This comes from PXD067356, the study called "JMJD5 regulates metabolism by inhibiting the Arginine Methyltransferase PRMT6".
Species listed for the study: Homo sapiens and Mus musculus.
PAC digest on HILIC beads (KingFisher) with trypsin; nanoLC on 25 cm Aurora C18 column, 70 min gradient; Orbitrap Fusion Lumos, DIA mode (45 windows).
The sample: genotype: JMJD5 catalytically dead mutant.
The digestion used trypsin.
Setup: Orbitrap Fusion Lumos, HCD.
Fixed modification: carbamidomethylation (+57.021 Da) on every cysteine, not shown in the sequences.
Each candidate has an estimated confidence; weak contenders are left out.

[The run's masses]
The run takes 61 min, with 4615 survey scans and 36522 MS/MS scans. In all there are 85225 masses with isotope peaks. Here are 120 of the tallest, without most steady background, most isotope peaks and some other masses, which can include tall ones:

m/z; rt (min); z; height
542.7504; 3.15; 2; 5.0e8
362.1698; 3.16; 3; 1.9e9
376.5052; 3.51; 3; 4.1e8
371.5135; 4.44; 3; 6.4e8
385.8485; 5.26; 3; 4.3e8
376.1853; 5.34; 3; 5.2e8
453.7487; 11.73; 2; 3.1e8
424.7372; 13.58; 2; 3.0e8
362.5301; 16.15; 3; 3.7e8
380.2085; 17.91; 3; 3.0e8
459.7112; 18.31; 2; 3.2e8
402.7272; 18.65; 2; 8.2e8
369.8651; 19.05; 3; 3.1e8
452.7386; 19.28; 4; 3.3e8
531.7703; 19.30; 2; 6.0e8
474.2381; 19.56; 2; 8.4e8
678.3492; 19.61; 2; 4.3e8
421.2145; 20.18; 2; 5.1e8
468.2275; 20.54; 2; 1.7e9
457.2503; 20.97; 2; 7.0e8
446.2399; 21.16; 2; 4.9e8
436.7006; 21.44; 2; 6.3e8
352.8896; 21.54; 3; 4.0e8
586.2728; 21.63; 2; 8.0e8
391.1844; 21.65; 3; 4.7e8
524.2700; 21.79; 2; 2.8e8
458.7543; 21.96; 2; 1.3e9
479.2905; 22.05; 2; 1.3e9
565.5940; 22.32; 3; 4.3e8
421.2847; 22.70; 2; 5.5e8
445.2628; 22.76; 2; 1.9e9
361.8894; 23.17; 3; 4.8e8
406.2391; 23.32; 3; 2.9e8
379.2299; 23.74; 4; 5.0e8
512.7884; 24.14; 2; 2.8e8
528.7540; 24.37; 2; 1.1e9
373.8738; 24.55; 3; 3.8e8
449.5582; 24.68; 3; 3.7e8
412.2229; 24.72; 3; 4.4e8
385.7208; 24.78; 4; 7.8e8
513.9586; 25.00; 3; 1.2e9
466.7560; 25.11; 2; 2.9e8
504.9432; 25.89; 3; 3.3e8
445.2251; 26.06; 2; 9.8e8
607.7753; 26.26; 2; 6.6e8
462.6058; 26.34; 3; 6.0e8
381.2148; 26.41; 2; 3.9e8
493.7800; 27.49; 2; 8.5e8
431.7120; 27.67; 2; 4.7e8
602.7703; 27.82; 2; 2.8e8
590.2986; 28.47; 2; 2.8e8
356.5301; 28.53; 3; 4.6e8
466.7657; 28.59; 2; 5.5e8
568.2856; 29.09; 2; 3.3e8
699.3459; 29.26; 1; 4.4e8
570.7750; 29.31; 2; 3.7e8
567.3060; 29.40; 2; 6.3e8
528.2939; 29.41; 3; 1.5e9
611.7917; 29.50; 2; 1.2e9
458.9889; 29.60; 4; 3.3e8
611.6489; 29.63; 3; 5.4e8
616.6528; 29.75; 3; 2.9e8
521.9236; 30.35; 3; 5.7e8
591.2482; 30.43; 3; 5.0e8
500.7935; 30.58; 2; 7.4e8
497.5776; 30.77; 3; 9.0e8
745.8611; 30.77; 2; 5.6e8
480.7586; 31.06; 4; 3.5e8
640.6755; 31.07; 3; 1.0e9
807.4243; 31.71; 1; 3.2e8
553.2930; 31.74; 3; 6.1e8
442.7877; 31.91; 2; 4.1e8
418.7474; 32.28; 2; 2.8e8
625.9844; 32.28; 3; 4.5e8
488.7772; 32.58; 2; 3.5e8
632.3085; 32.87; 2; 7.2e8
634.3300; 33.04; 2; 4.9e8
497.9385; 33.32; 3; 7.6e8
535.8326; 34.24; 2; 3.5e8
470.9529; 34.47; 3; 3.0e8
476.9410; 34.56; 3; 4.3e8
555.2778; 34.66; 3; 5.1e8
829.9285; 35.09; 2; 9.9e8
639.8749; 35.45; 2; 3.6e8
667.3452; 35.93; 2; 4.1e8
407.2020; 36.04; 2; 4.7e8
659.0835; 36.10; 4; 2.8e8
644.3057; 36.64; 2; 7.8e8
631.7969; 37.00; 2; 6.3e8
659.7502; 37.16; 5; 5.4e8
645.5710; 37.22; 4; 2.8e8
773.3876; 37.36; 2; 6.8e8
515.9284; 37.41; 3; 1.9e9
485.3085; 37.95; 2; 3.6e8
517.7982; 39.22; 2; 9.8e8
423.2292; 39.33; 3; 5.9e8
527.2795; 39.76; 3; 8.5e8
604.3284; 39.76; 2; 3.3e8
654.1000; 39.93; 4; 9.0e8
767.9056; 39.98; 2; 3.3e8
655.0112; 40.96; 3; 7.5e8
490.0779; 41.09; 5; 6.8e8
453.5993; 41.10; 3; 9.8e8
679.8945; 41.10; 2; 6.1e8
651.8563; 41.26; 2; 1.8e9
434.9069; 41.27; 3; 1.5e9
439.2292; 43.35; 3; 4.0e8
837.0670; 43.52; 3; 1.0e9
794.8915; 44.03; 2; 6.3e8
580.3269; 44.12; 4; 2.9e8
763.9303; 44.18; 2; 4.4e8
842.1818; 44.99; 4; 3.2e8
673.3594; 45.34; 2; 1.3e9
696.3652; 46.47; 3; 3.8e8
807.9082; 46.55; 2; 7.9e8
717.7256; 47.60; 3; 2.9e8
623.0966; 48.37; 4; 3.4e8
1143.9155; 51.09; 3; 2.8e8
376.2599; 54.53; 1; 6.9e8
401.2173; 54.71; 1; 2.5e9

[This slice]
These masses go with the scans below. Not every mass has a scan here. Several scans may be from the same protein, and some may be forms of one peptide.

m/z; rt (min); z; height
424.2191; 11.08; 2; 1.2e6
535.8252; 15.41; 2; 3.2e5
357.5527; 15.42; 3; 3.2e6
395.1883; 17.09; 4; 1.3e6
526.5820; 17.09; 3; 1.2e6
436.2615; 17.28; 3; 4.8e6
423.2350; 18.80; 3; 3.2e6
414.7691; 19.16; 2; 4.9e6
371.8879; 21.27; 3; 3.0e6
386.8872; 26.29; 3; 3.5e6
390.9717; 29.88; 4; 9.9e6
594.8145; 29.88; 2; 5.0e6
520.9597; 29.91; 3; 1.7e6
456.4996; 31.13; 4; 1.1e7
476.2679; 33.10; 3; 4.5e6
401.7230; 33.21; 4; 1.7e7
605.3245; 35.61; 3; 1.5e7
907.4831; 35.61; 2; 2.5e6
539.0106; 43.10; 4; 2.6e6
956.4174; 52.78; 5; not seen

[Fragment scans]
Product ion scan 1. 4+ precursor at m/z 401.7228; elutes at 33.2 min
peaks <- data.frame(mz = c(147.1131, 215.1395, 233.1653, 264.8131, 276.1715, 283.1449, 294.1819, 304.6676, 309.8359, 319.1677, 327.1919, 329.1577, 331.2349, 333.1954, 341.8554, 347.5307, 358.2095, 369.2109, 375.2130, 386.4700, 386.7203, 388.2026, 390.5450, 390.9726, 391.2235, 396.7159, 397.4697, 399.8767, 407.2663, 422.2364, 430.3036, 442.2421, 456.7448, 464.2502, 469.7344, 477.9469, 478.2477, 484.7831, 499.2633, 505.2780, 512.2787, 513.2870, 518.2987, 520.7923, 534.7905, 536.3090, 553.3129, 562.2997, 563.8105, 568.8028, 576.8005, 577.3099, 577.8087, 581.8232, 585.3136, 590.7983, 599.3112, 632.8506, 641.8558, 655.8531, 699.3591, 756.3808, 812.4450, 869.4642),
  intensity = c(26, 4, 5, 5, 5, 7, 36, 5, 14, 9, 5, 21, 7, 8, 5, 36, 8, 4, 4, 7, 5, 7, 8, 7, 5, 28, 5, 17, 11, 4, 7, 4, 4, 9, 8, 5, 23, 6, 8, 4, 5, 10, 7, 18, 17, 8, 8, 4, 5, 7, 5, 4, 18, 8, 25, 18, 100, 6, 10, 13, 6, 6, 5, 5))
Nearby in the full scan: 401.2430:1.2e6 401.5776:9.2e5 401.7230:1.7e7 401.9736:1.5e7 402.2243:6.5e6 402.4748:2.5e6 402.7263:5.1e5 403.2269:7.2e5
Annotation: 147.11: y1, 294.18: y2, 407.27: y3, 536.31: y4, 484.78: y7(2+), 553.31: y8(2+), 369.21: y8(3+), 581.82: y9(2+), 477.95: y11(3+), 329.16: b2, 442.24: b3, 499.26: b4, 396.72: b6(2+), 264.81: b6(3+), 478.25: b7(2+), 319.17: b7(3+), 534.79: b8(2+), 599.31: b9(2+), 399.88: b9(3+), 655.85: b10(2+), 276.17: y2-H2O, 518.30: y4-H2O, 388.20: b6-NH3(2+), 469.73: b7-NH3(2+), 590.80: b9-NH3(2+), 397.47: p-NH3(4+), 562.30: internal RYIE
Likeliest peptide: [+43.0058]-ERIGHRYIEIFK
Conf.: 80%

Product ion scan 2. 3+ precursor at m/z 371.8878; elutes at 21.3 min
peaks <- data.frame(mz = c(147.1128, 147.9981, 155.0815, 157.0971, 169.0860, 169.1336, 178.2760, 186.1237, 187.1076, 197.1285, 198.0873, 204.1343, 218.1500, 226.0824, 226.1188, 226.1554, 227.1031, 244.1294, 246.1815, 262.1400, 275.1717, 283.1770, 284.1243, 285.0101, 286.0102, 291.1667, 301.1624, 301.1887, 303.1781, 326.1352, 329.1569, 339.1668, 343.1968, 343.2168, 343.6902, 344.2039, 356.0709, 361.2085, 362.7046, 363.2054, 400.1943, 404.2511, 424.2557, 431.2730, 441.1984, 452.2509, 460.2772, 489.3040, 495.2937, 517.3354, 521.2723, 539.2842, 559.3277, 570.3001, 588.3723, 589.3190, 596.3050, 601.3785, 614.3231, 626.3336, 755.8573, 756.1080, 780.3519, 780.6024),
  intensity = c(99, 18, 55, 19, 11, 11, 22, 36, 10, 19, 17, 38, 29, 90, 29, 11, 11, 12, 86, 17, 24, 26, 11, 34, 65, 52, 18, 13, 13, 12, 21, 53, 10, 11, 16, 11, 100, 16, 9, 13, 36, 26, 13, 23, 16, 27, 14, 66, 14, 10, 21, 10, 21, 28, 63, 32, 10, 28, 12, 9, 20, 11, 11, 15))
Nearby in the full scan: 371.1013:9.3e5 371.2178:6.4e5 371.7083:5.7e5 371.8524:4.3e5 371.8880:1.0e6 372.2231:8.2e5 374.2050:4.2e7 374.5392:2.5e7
Annotation: no assignments
Likeliest peptide: unassigned

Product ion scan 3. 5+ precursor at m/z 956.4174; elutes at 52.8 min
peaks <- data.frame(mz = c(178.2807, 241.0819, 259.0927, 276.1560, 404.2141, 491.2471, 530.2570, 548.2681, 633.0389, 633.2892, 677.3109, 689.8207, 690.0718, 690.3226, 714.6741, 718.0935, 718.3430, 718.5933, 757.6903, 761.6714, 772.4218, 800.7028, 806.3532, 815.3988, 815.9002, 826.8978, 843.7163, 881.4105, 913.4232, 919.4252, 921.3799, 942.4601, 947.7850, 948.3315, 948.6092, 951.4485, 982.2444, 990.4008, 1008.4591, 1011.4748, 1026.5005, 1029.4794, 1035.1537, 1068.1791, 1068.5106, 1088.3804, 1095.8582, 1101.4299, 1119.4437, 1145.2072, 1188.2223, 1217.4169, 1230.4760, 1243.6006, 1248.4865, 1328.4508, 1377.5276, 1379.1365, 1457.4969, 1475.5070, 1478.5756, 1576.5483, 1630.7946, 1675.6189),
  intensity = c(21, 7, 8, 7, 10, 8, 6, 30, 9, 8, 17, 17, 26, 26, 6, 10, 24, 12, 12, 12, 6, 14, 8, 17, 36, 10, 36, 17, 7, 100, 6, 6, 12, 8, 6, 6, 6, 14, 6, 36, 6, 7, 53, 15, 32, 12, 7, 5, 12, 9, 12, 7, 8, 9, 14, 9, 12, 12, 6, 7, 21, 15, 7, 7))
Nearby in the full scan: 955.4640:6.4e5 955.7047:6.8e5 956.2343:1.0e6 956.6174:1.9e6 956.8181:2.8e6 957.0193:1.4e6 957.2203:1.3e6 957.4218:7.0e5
Annotation: no assignments
Likeliest peptide: unknown

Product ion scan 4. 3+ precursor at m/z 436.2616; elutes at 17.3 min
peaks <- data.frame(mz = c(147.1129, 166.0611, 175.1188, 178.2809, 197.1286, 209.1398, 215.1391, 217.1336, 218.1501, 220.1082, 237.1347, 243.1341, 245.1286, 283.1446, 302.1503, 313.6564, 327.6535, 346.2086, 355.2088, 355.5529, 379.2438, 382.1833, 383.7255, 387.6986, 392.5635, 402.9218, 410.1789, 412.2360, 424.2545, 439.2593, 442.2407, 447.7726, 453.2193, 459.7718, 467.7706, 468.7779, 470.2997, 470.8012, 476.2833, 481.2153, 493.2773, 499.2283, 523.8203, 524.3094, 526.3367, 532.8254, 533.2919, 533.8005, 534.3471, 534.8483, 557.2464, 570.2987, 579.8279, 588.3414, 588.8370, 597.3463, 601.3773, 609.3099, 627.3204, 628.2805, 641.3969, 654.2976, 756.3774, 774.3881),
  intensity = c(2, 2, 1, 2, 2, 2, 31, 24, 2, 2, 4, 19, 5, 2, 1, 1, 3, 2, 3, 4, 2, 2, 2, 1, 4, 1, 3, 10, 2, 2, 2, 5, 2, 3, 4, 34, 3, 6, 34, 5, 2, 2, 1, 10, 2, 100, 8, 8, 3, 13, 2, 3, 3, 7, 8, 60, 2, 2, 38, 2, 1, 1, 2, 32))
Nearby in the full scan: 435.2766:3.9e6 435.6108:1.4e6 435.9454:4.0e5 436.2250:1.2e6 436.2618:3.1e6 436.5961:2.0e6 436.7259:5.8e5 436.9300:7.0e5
Annotation: 147.11: y1, 601.38: y5, 379.24: y6(2+), 447.77: y7(2+), 476.28: y8(2+), 532.83: y9(2+), 355.55: y9(3+), 597.35: y10(2+), 243.13: b2, 439.26: y7-NH3(2+), 467.77: y8-NH3(2+), 524.31: y9-NH3(2+), 588.34: y10-H2O(2+), 588.84: y10-NH3(2+), 215.14: a2
Likeliest peptide: LELGHRAQVRK
Conf.: 99%

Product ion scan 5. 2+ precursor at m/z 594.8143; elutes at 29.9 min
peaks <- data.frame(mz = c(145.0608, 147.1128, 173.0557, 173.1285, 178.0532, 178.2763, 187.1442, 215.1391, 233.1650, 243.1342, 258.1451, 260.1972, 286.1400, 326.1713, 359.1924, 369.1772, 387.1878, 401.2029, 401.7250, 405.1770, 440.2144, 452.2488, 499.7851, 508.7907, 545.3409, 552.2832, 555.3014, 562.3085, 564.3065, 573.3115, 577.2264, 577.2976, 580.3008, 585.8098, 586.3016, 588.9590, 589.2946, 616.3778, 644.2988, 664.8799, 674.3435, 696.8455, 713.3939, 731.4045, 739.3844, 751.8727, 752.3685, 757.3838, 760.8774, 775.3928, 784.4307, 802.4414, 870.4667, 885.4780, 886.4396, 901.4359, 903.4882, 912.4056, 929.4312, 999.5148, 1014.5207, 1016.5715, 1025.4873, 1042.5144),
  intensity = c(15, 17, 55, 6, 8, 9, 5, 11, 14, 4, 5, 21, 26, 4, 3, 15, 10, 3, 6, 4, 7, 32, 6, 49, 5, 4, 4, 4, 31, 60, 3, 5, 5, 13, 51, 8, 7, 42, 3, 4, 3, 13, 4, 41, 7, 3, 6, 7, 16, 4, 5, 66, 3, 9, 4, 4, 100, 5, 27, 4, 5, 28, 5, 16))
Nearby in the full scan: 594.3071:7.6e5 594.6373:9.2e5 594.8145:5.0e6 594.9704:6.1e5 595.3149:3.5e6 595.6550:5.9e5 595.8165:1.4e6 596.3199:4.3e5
Annotation: 147.11: y1, 260.20: y2, 802.44: y6, 401.73: y6(2+), 258.15: b2, 387.19: b3, 929.43: b7, 1042.51: b8, 784.43: y6-H2O, 369.18: b3-H2O, 912.41: b7-NH3, 1025.49: b8-NH3, 359.19: a3, 901.44: a7, 1014.52: a8, 585.81: p-H2O(2+), 586.30: p-NH3(2+)
Likeliest peptide: EKEEEQRLK
Conf.: 50%
Runners-up: KEEEQREIK, 10%

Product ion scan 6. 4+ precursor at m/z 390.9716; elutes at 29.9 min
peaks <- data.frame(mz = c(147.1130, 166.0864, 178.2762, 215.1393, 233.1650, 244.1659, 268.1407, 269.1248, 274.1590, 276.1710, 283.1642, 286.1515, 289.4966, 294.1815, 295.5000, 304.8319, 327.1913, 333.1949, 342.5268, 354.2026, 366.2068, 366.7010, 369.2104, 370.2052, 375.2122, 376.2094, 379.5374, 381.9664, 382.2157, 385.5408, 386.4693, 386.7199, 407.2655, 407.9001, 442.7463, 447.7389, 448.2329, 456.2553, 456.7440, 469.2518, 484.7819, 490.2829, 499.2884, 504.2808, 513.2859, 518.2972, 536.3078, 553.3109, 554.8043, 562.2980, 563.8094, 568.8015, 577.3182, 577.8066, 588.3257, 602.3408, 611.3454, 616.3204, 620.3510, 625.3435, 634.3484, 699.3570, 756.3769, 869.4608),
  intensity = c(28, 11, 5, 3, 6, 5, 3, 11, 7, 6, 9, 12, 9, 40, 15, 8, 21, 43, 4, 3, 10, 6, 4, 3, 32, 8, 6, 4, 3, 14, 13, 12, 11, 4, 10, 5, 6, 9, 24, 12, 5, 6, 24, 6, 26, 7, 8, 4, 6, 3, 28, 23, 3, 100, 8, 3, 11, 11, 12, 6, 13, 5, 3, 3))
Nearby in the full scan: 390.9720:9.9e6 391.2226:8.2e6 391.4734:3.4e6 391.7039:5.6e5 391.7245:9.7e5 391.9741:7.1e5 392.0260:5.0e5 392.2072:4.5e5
Annotation: 147.11: y1, 294.18: y2, 407.27: y3, 536.31: y4, 484.78: y7(2+), 553.31: y8(2+), 369.21: y8(3+), 286.15: b2, 456.26: b4, 375.21: b6(2+), 456.74: b7(2+), 304.83: b7(3+), 513.29: b8(2+), 342.53: b8(3+), 577.81: b9(2+), 385.54: b9(3+), 634.35: b10(2+), 276.17: y2-H2O, 518.30: y4-H2O, 268.14: b2-H2O, 269.12: b2-NH3, 366.21: b6-H2O(2+), 366.70: b6-NH3(2+), 447.74: b7-H2O(2+), 448.23: b7-NH3(2+), 504.28: b8-H2O(2+), 568.80: b9-H2O(2+), 625.34: b10-H2O(2+), 386.47: p-H2O(4+), 562.30: internal RYIE, 386.72: p-H2O(4+)+i
Likeliest peptide: ERIGHRYIEIFK
Conf.: 99%

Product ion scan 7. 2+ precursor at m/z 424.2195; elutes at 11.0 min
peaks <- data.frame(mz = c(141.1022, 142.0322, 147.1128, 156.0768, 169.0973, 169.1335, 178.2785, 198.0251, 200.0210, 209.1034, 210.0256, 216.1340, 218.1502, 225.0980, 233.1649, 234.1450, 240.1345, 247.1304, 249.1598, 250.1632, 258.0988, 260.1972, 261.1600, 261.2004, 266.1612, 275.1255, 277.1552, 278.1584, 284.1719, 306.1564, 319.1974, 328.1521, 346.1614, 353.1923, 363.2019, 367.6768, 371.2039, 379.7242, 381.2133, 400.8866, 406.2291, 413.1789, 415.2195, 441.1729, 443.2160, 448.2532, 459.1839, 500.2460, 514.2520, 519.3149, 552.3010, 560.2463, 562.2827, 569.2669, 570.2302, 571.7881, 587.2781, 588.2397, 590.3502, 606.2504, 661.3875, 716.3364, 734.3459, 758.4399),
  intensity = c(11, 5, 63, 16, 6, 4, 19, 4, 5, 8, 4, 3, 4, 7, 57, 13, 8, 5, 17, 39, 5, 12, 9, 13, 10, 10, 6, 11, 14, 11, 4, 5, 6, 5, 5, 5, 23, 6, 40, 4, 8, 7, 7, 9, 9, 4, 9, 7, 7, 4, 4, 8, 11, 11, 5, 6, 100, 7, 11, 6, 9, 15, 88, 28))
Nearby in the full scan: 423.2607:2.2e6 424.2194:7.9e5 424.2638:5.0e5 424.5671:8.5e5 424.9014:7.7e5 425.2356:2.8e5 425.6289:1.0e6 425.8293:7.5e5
Annotation: 147.11: y1, 284.17: y2, 371.20: y3, 500.25: y4, 587.28: y5, 734.35: y6, 367.68: y6(2+), 261.16: b2, 266.16: y2-H2O, 353.19: y3-H2O, 569.27: y5-H2O, 716.34: y6-H2O, 233.16: a2, 225.10: internal SH, 441.17: internal SESH
Likeliest peptide: IFSESHK
Conf.: 95%
Probable second peptide in the scan: APAHHPAAISTAK (3+), giving 169.10: b2, 218.15: y2, 240.13: b3, 319.20: y3, 406.23: y4, 514.25: b5, 519.31: y5, 590.35: y6, 661.39: y7, 758.44: y8

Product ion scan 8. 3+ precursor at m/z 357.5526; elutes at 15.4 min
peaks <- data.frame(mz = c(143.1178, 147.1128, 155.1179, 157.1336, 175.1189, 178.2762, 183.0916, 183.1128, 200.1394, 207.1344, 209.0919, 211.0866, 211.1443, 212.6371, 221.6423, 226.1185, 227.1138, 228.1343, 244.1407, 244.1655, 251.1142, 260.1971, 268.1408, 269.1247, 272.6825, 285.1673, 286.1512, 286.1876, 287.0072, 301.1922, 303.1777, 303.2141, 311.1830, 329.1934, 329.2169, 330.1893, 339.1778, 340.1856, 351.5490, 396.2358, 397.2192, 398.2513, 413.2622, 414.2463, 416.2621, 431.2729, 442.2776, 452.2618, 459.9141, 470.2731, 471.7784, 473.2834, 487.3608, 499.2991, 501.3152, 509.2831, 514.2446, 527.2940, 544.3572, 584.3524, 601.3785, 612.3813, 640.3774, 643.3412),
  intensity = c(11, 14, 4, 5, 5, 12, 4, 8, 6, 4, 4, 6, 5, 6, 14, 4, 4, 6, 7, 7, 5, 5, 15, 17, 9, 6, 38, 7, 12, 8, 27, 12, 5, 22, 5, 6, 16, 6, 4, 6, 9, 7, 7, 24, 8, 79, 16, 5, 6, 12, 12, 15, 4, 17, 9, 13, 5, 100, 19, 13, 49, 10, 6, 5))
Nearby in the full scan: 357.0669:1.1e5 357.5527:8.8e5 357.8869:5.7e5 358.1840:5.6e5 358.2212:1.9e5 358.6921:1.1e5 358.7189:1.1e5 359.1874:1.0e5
Annotation: 147.11: y1, 303.21: y2, 431.27: y3, 544.36: y4, 272.68: y4(2+), 601.38: y5, 301.19: y5(2+), 286.15: b2, 470.27: b4, 527.29: b5, 640.38: b6, 286.19: y2-NH3, 413.26: y3-H2O, 414.25: y3-NH3, 584.35: y5-NH3, 268.14: b2-H2O, 269.12: b2-NH3, 339.18: b3-H2O, 452.26: b4-H2O, 509.28: b5-H2O, 329.19: a3, 442.28: a4, 499.30: a5, 612.38: a6, 351.55: p-H2O(3+), 285.17: internal QR, 398.25: internal LQR
Likeliest peptide: ERALGLQRK
Conf.: 99%

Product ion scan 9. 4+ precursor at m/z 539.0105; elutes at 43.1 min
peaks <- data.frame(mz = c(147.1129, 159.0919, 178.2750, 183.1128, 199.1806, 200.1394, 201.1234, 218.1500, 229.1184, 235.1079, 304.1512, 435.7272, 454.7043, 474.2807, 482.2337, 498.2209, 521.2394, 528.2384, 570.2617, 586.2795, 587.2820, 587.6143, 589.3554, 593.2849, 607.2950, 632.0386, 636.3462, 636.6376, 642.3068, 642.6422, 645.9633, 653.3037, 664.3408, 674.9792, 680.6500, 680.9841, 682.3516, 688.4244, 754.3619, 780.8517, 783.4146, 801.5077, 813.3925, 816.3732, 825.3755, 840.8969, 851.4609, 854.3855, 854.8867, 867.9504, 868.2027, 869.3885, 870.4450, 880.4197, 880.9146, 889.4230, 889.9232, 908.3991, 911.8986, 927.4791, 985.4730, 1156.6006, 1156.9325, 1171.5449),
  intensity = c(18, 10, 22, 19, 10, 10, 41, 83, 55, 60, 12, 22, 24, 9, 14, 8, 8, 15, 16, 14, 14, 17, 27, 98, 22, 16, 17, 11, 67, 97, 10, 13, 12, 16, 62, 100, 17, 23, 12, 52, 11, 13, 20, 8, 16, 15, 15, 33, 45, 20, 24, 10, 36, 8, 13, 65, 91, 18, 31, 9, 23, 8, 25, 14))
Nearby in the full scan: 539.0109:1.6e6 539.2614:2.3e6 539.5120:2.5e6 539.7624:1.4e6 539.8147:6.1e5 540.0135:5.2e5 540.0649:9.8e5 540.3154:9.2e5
Annotation: 147.11: y1, 218.15: y2, 636.35: y5, 783.41: y6, 870.45: y7, 435.73: y7(2+), 985.47: y8, 1171.54: y9, 586.28: y9(2+), 840.90: y13(2+), 889.42: y14(2+), 593.28: y14(3+), 642.31: y15(3+), 680.65: y16(3+), 229.12: b2, 645.96: b15(3+), 200.14: y2-H2O, 880.42: y14-H2O(2+), 880.91: y14-NH3(2+), 201.12: a2, 607.30: internal PTRHD, 159.09: imm W, 642.64: y15(3+)+i, 680.98: y16(3+)+i, 889.92: y14(2+)+i
Likeliest peptide: IDFPTRHDWDSFFRDAK
Conf.: 99%

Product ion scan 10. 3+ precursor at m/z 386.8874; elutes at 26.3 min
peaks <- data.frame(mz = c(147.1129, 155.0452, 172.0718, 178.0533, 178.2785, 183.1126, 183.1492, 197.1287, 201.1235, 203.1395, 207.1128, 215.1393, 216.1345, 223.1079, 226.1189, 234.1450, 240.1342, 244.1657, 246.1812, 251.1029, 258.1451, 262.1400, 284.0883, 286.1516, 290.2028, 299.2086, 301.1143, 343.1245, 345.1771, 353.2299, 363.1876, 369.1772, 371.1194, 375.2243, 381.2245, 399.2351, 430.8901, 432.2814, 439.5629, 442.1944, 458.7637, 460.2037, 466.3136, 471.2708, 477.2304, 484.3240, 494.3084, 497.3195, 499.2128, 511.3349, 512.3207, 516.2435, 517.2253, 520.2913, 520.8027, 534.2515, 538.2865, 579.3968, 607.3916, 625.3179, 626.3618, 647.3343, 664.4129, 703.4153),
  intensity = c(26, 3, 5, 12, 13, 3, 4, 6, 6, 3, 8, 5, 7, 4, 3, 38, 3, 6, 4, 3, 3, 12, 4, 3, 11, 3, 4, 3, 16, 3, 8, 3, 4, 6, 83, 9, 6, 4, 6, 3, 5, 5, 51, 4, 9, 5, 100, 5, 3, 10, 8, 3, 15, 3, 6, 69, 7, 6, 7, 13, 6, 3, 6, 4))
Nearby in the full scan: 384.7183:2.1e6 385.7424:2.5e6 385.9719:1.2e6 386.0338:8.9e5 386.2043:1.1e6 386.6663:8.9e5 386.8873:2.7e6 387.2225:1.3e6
Annotation: 147.11: y1, 234.15: y2, 363.19: y3, 477.23: y4, 534.25: y5, 647.33: y6, 458.76: y8(2+), 399.24: b3, 512.32: b4, 216.13: y2-H2O, 345.18: y3-H2O, 460.20: y4-NH3, 516.24: y5-H2O, 517.23: y5-NH3, 381.22: b3-H2O, 494.31: b4-H2O, 607.39: b5-H2O, 664.41: b6-H2O, 215.14: a2, 484.32: a4, 172.07: internal GN, 301.11: internal GNE
Likeliest peptide: EIRLIGNESK
Conf.: 99%

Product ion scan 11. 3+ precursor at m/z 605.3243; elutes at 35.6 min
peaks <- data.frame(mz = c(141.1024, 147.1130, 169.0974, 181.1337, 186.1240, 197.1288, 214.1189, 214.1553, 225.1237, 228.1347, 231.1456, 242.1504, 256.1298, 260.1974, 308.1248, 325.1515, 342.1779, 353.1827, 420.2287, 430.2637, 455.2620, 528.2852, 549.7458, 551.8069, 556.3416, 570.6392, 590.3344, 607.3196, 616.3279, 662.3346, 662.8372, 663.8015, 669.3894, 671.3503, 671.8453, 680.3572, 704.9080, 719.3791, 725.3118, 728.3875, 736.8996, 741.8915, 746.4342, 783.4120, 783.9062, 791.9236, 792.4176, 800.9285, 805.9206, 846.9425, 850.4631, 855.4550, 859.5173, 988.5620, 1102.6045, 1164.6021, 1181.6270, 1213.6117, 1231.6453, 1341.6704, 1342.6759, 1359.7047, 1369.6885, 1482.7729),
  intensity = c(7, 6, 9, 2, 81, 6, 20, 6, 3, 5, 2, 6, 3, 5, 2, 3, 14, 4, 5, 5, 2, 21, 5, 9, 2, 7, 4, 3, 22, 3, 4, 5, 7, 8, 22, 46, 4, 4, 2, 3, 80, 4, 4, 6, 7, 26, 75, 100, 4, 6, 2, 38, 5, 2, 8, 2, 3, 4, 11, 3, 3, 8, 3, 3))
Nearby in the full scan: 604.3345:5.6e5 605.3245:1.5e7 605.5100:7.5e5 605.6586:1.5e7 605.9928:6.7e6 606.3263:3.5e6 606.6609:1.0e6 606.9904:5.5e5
Annotation: 147.11: y1, 260.20: y2, 420.23: y3, 590.33: y5, 746.43: y6, 859.52: y7, 430.26: y7(2+), 988.56: y8, 1102.60: y9, 551.81: y9(2+), 1231.65: y10, 616.33: y10(2+), 1359.70: y11, 680.36: y11(2+), 736.90: y12(2+), 800.93: y13(2+), 850.46: y14(2+), 214.12: b2, 342.18: b3, 455.26: b4, 607.32: y10-H2O(2+), 1342.68: y11-NH3, 671.35: y11-H2O(2+), 671.85: y11-NH3(2+), 728.39: y12-NH3(2+), 791.92: y13-H2O(2+), 792.42: y13-NH3(2+), 325.15: b3-NH3, 186.12: a2, 214.16: internal QL-CO, 228.13: internal VQ, 242.15: internal QL
Likeliest peptide: NVQLQENEIRGLCLK
Conf.: 99%

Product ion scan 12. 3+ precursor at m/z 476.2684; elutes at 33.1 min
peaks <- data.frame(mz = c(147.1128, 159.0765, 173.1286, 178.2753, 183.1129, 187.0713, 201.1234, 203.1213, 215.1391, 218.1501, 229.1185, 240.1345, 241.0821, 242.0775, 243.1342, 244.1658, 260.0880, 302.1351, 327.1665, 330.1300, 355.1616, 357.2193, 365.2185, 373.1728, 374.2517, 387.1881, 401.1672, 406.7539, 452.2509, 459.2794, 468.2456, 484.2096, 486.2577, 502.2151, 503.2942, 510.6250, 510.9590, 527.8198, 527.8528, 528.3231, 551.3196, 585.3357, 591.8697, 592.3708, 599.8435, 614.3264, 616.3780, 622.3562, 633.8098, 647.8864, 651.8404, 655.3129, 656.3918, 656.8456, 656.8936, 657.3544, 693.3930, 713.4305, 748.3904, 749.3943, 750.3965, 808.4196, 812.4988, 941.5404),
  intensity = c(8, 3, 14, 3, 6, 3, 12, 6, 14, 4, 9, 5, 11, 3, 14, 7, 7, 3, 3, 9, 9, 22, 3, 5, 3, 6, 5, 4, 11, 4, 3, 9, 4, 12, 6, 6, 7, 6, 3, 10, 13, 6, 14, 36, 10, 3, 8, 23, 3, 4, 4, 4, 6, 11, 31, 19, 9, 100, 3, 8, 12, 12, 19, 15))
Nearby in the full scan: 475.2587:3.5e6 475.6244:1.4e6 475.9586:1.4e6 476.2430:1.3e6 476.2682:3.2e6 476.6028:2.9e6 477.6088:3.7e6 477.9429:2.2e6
Annotation: 147.11: y1, 218.15: y2, 374.25: y3, 503.29: y4, 616.38: y5, 713.43: y6, 357.22: y6(2+), 812.50: y7, 406.75: y7(2+), 941.54: y8, 527.82: y9(2+), 599.84: y11(2+), 657.35: y12(2+), 229.12: b2, 373.17: b4, 486.26: b5, 355.16: b4-H2O, 468.25: b5-H2O, 201.12: a2, 215.14: internal LE-CO, 242.08: internal DGS-H2O, 243.13: internal LE, 260.09: internal DGS, 387.19: internal GSLE
Likeliest peptide: IDGSLEVPLERAK
Conf.: 99%

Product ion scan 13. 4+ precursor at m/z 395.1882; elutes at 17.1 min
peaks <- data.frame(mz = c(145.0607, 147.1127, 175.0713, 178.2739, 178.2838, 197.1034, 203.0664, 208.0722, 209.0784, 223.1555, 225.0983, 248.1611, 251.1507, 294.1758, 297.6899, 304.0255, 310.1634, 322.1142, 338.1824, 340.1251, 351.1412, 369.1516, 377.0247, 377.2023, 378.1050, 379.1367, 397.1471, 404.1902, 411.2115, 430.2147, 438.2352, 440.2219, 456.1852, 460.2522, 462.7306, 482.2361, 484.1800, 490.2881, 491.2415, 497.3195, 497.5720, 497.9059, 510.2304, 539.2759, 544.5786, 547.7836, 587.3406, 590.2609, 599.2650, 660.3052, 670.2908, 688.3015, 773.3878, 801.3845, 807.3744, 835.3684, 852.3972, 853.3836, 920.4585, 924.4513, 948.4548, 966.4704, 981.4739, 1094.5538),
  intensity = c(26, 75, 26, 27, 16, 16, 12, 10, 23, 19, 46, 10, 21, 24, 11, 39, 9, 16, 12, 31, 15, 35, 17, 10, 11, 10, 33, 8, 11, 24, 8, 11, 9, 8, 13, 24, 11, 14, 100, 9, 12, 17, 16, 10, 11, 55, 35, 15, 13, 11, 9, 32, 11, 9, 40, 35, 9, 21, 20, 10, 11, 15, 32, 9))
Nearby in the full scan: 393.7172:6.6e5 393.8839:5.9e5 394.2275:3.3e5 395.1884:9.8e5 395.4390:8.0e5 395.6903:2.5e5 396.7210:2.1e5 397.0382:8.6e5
Annotation: 147.11: y1, 438.24: y4, 924.45: y9, 462.73: y9(2+), 981.47: y10, 491.24: y10(2+), 1094.55: y11, 547.78: y11(2+), 411.21: y12(3+), 440.22: y13(3+), 497.57: y15(3+), 145.06: b2, 484.18: b5, 599.27: b13(2+), 482.24: y10-H2O(2+), 539.28: y11-NH3(2+), 590.26: b13-H2O(2+), 456.19: a5, 322.11: internal DSH-H2O, 338.18: internal SHL, 340.13: internal DSH, 397.15: internal GDSH, 497.91: y15(3+)+i
Likeliest peptide: SGDSHLGGGSREGSFK
Conf.: 99%

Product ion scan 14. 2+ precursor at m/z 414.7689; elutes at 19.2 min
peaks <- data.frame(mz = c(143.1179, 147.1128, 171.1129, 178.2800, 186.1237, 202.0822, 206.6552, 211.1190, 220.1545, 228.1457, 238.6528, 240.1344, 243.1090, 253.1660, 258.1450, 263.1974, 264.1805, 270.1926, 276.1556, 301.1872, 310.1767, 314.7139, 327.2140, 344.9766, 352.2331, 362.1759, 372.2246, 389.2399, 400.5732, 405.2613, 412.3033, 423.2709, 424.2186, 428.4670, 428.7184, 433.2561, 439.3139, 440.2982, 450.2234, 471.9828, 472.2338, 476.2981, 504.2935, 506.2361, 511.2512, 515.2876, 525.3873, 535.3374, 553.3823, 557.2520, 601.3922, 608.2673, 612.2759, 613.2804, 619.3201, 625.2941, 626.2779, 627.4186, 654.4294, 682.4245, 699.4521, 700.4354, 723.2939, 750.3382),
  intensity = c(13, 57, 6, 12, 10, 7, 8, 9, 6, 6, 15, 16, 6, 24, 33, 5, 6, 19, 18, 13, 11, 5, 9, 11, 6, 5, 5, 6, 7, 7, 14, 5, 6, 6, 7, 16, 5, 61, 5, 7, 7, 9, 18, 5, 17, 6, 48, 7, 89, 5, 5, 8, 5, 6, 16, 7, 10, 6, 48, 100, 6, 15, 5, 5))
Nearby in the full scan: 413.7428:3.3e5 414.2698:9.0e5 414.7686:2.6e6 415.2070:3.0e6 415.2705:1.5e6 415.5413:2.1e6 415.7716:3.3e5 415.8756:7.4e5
Annotation: 147.11: y1, 276.16: y2, 389.24: y3, 270.19: b2, 327.21: b3, 440.30: b4, 553.38: b5, 682.42: b6, 258.15: y2-H2O, 253.17: b2-NH3, 423.27: b4-NH3, 412.30: a4, 525.39: a5, 654.43: a6, 143.12: internal GL-CO, 171.11: internal GL
Likeliest peptide: LRGLLEK
Conf.: 25%
Runners-up: IRVALEK, 15%; RLGLLEK, 15%; LRAVLEK, 5%

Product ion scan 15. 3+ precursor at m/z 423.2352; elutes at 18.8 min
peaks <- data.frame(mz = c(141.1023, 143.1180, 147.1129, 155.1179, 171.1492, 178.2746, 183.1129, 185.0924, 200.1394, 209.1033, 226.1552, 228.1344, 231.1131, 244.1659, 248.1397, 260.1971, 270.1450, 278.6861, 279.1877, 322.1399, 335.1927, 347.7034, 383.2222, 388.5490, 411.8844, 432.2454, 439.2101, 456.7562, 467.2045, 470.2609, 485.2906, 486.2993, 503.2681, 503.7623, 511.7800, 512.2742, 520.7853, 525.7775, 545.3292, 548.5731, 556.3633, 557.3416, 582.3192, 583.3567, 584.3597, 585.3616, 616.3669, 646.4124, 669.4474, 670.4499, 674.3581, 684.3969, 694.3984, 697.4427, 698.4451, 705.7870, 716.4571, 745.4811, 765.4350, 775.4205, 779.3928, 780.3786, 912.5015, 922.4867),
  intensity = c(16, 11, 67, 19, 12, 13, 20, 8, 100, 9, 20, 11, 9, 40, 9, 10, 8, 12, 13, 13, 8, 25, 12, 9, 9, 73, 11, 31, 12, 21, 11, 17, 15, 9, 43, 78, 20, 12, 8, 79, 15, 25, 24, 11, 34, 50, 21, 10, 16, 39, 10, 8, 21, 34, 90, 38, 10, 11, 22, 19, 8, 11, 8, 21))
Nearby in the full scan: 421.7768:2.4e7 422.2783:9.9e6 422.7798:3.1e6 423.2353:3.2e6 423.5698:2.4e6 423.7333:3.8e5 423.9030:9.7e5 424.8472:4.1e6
Annotation: 147.11: y1, 244.17: y2, 486.30: y4, 557.34: y5, 694.40: y6, 347.70: y6(2+), 765.44: y7, 383.22: y7(2+), 912.50: y8, 456.76: y8(2+), 520.79: y9(2+), 228.13: b2, 226.16: y2-H2O, 512.27: y9-NH3(2+), 503.76: b9-H2O(2+), 200.14: a2
Likeliest peptide: NIQFAHANKPK
Conf.: 99%

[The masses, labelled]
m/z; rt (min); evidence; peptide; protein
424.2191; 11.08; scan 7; IFSESHK; INTS13
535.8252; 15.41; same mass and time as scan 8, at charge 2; ERALGLQRK; AKAP17A
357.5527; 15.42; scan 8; ERALGLQRK; AKAP17A
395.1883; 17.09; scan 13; SGDSHLGGGSREGSFK; INTS13
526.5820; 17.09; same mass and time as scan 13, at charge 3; SGDSHLGGGSREGSFK; INTS13
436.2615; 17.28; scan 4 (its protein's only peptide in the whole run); LELGHRAQVRK; MLLT3 (rests on one peptide)
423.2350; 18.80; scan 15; NIQFAHANKPK; ELOA
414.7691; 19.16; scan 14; LRGLLEK (only a guess); -
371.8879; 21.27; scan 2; no label; -
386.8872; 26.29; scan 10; EIRLIGNESK; GCN1
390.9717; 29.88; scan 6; ERIGHRYIEIFK; HNRNPH1 (or a close relative)
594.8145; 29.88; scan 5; EKEEEQRLK (uncertain); -
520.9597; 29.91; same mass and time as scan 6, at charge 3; ERIGHRYIEIFK; HNRNPH1 (or a close relative)
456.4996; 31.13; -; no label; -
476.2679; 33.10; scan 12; IDGSLEVPLERAK; INTS13
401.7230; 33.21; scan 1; [+43.0058]-ERIGHRYIEIFK (uncertain); HNRNPH1 (or a close relative), if the peptide is right
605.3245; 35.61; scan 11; NVQLQENEIRGLCLK; PPP1CC
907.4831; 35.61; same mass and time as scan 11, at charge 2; NVQLQENEIRGLCLK; PPP1CC
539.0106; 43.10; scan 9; IDFPTRHDWDSFFRDAK; AKAP17A
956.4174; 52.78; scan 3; no label; -

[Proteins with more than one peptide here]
- Scans 7, 12 and 13: 3 peptides of Integrator complex subunit 13 (INTS13, Q9NVM9). These scans cover residues 3-9, 296-311 and 437-449 of its 706 residues.
- Scans 8 and 9: 2 peptides of A-kinase anchor protein 17A (AKAP17A, Q02040). These scans cover residues 119-135 and 422-430 of its 695 residues.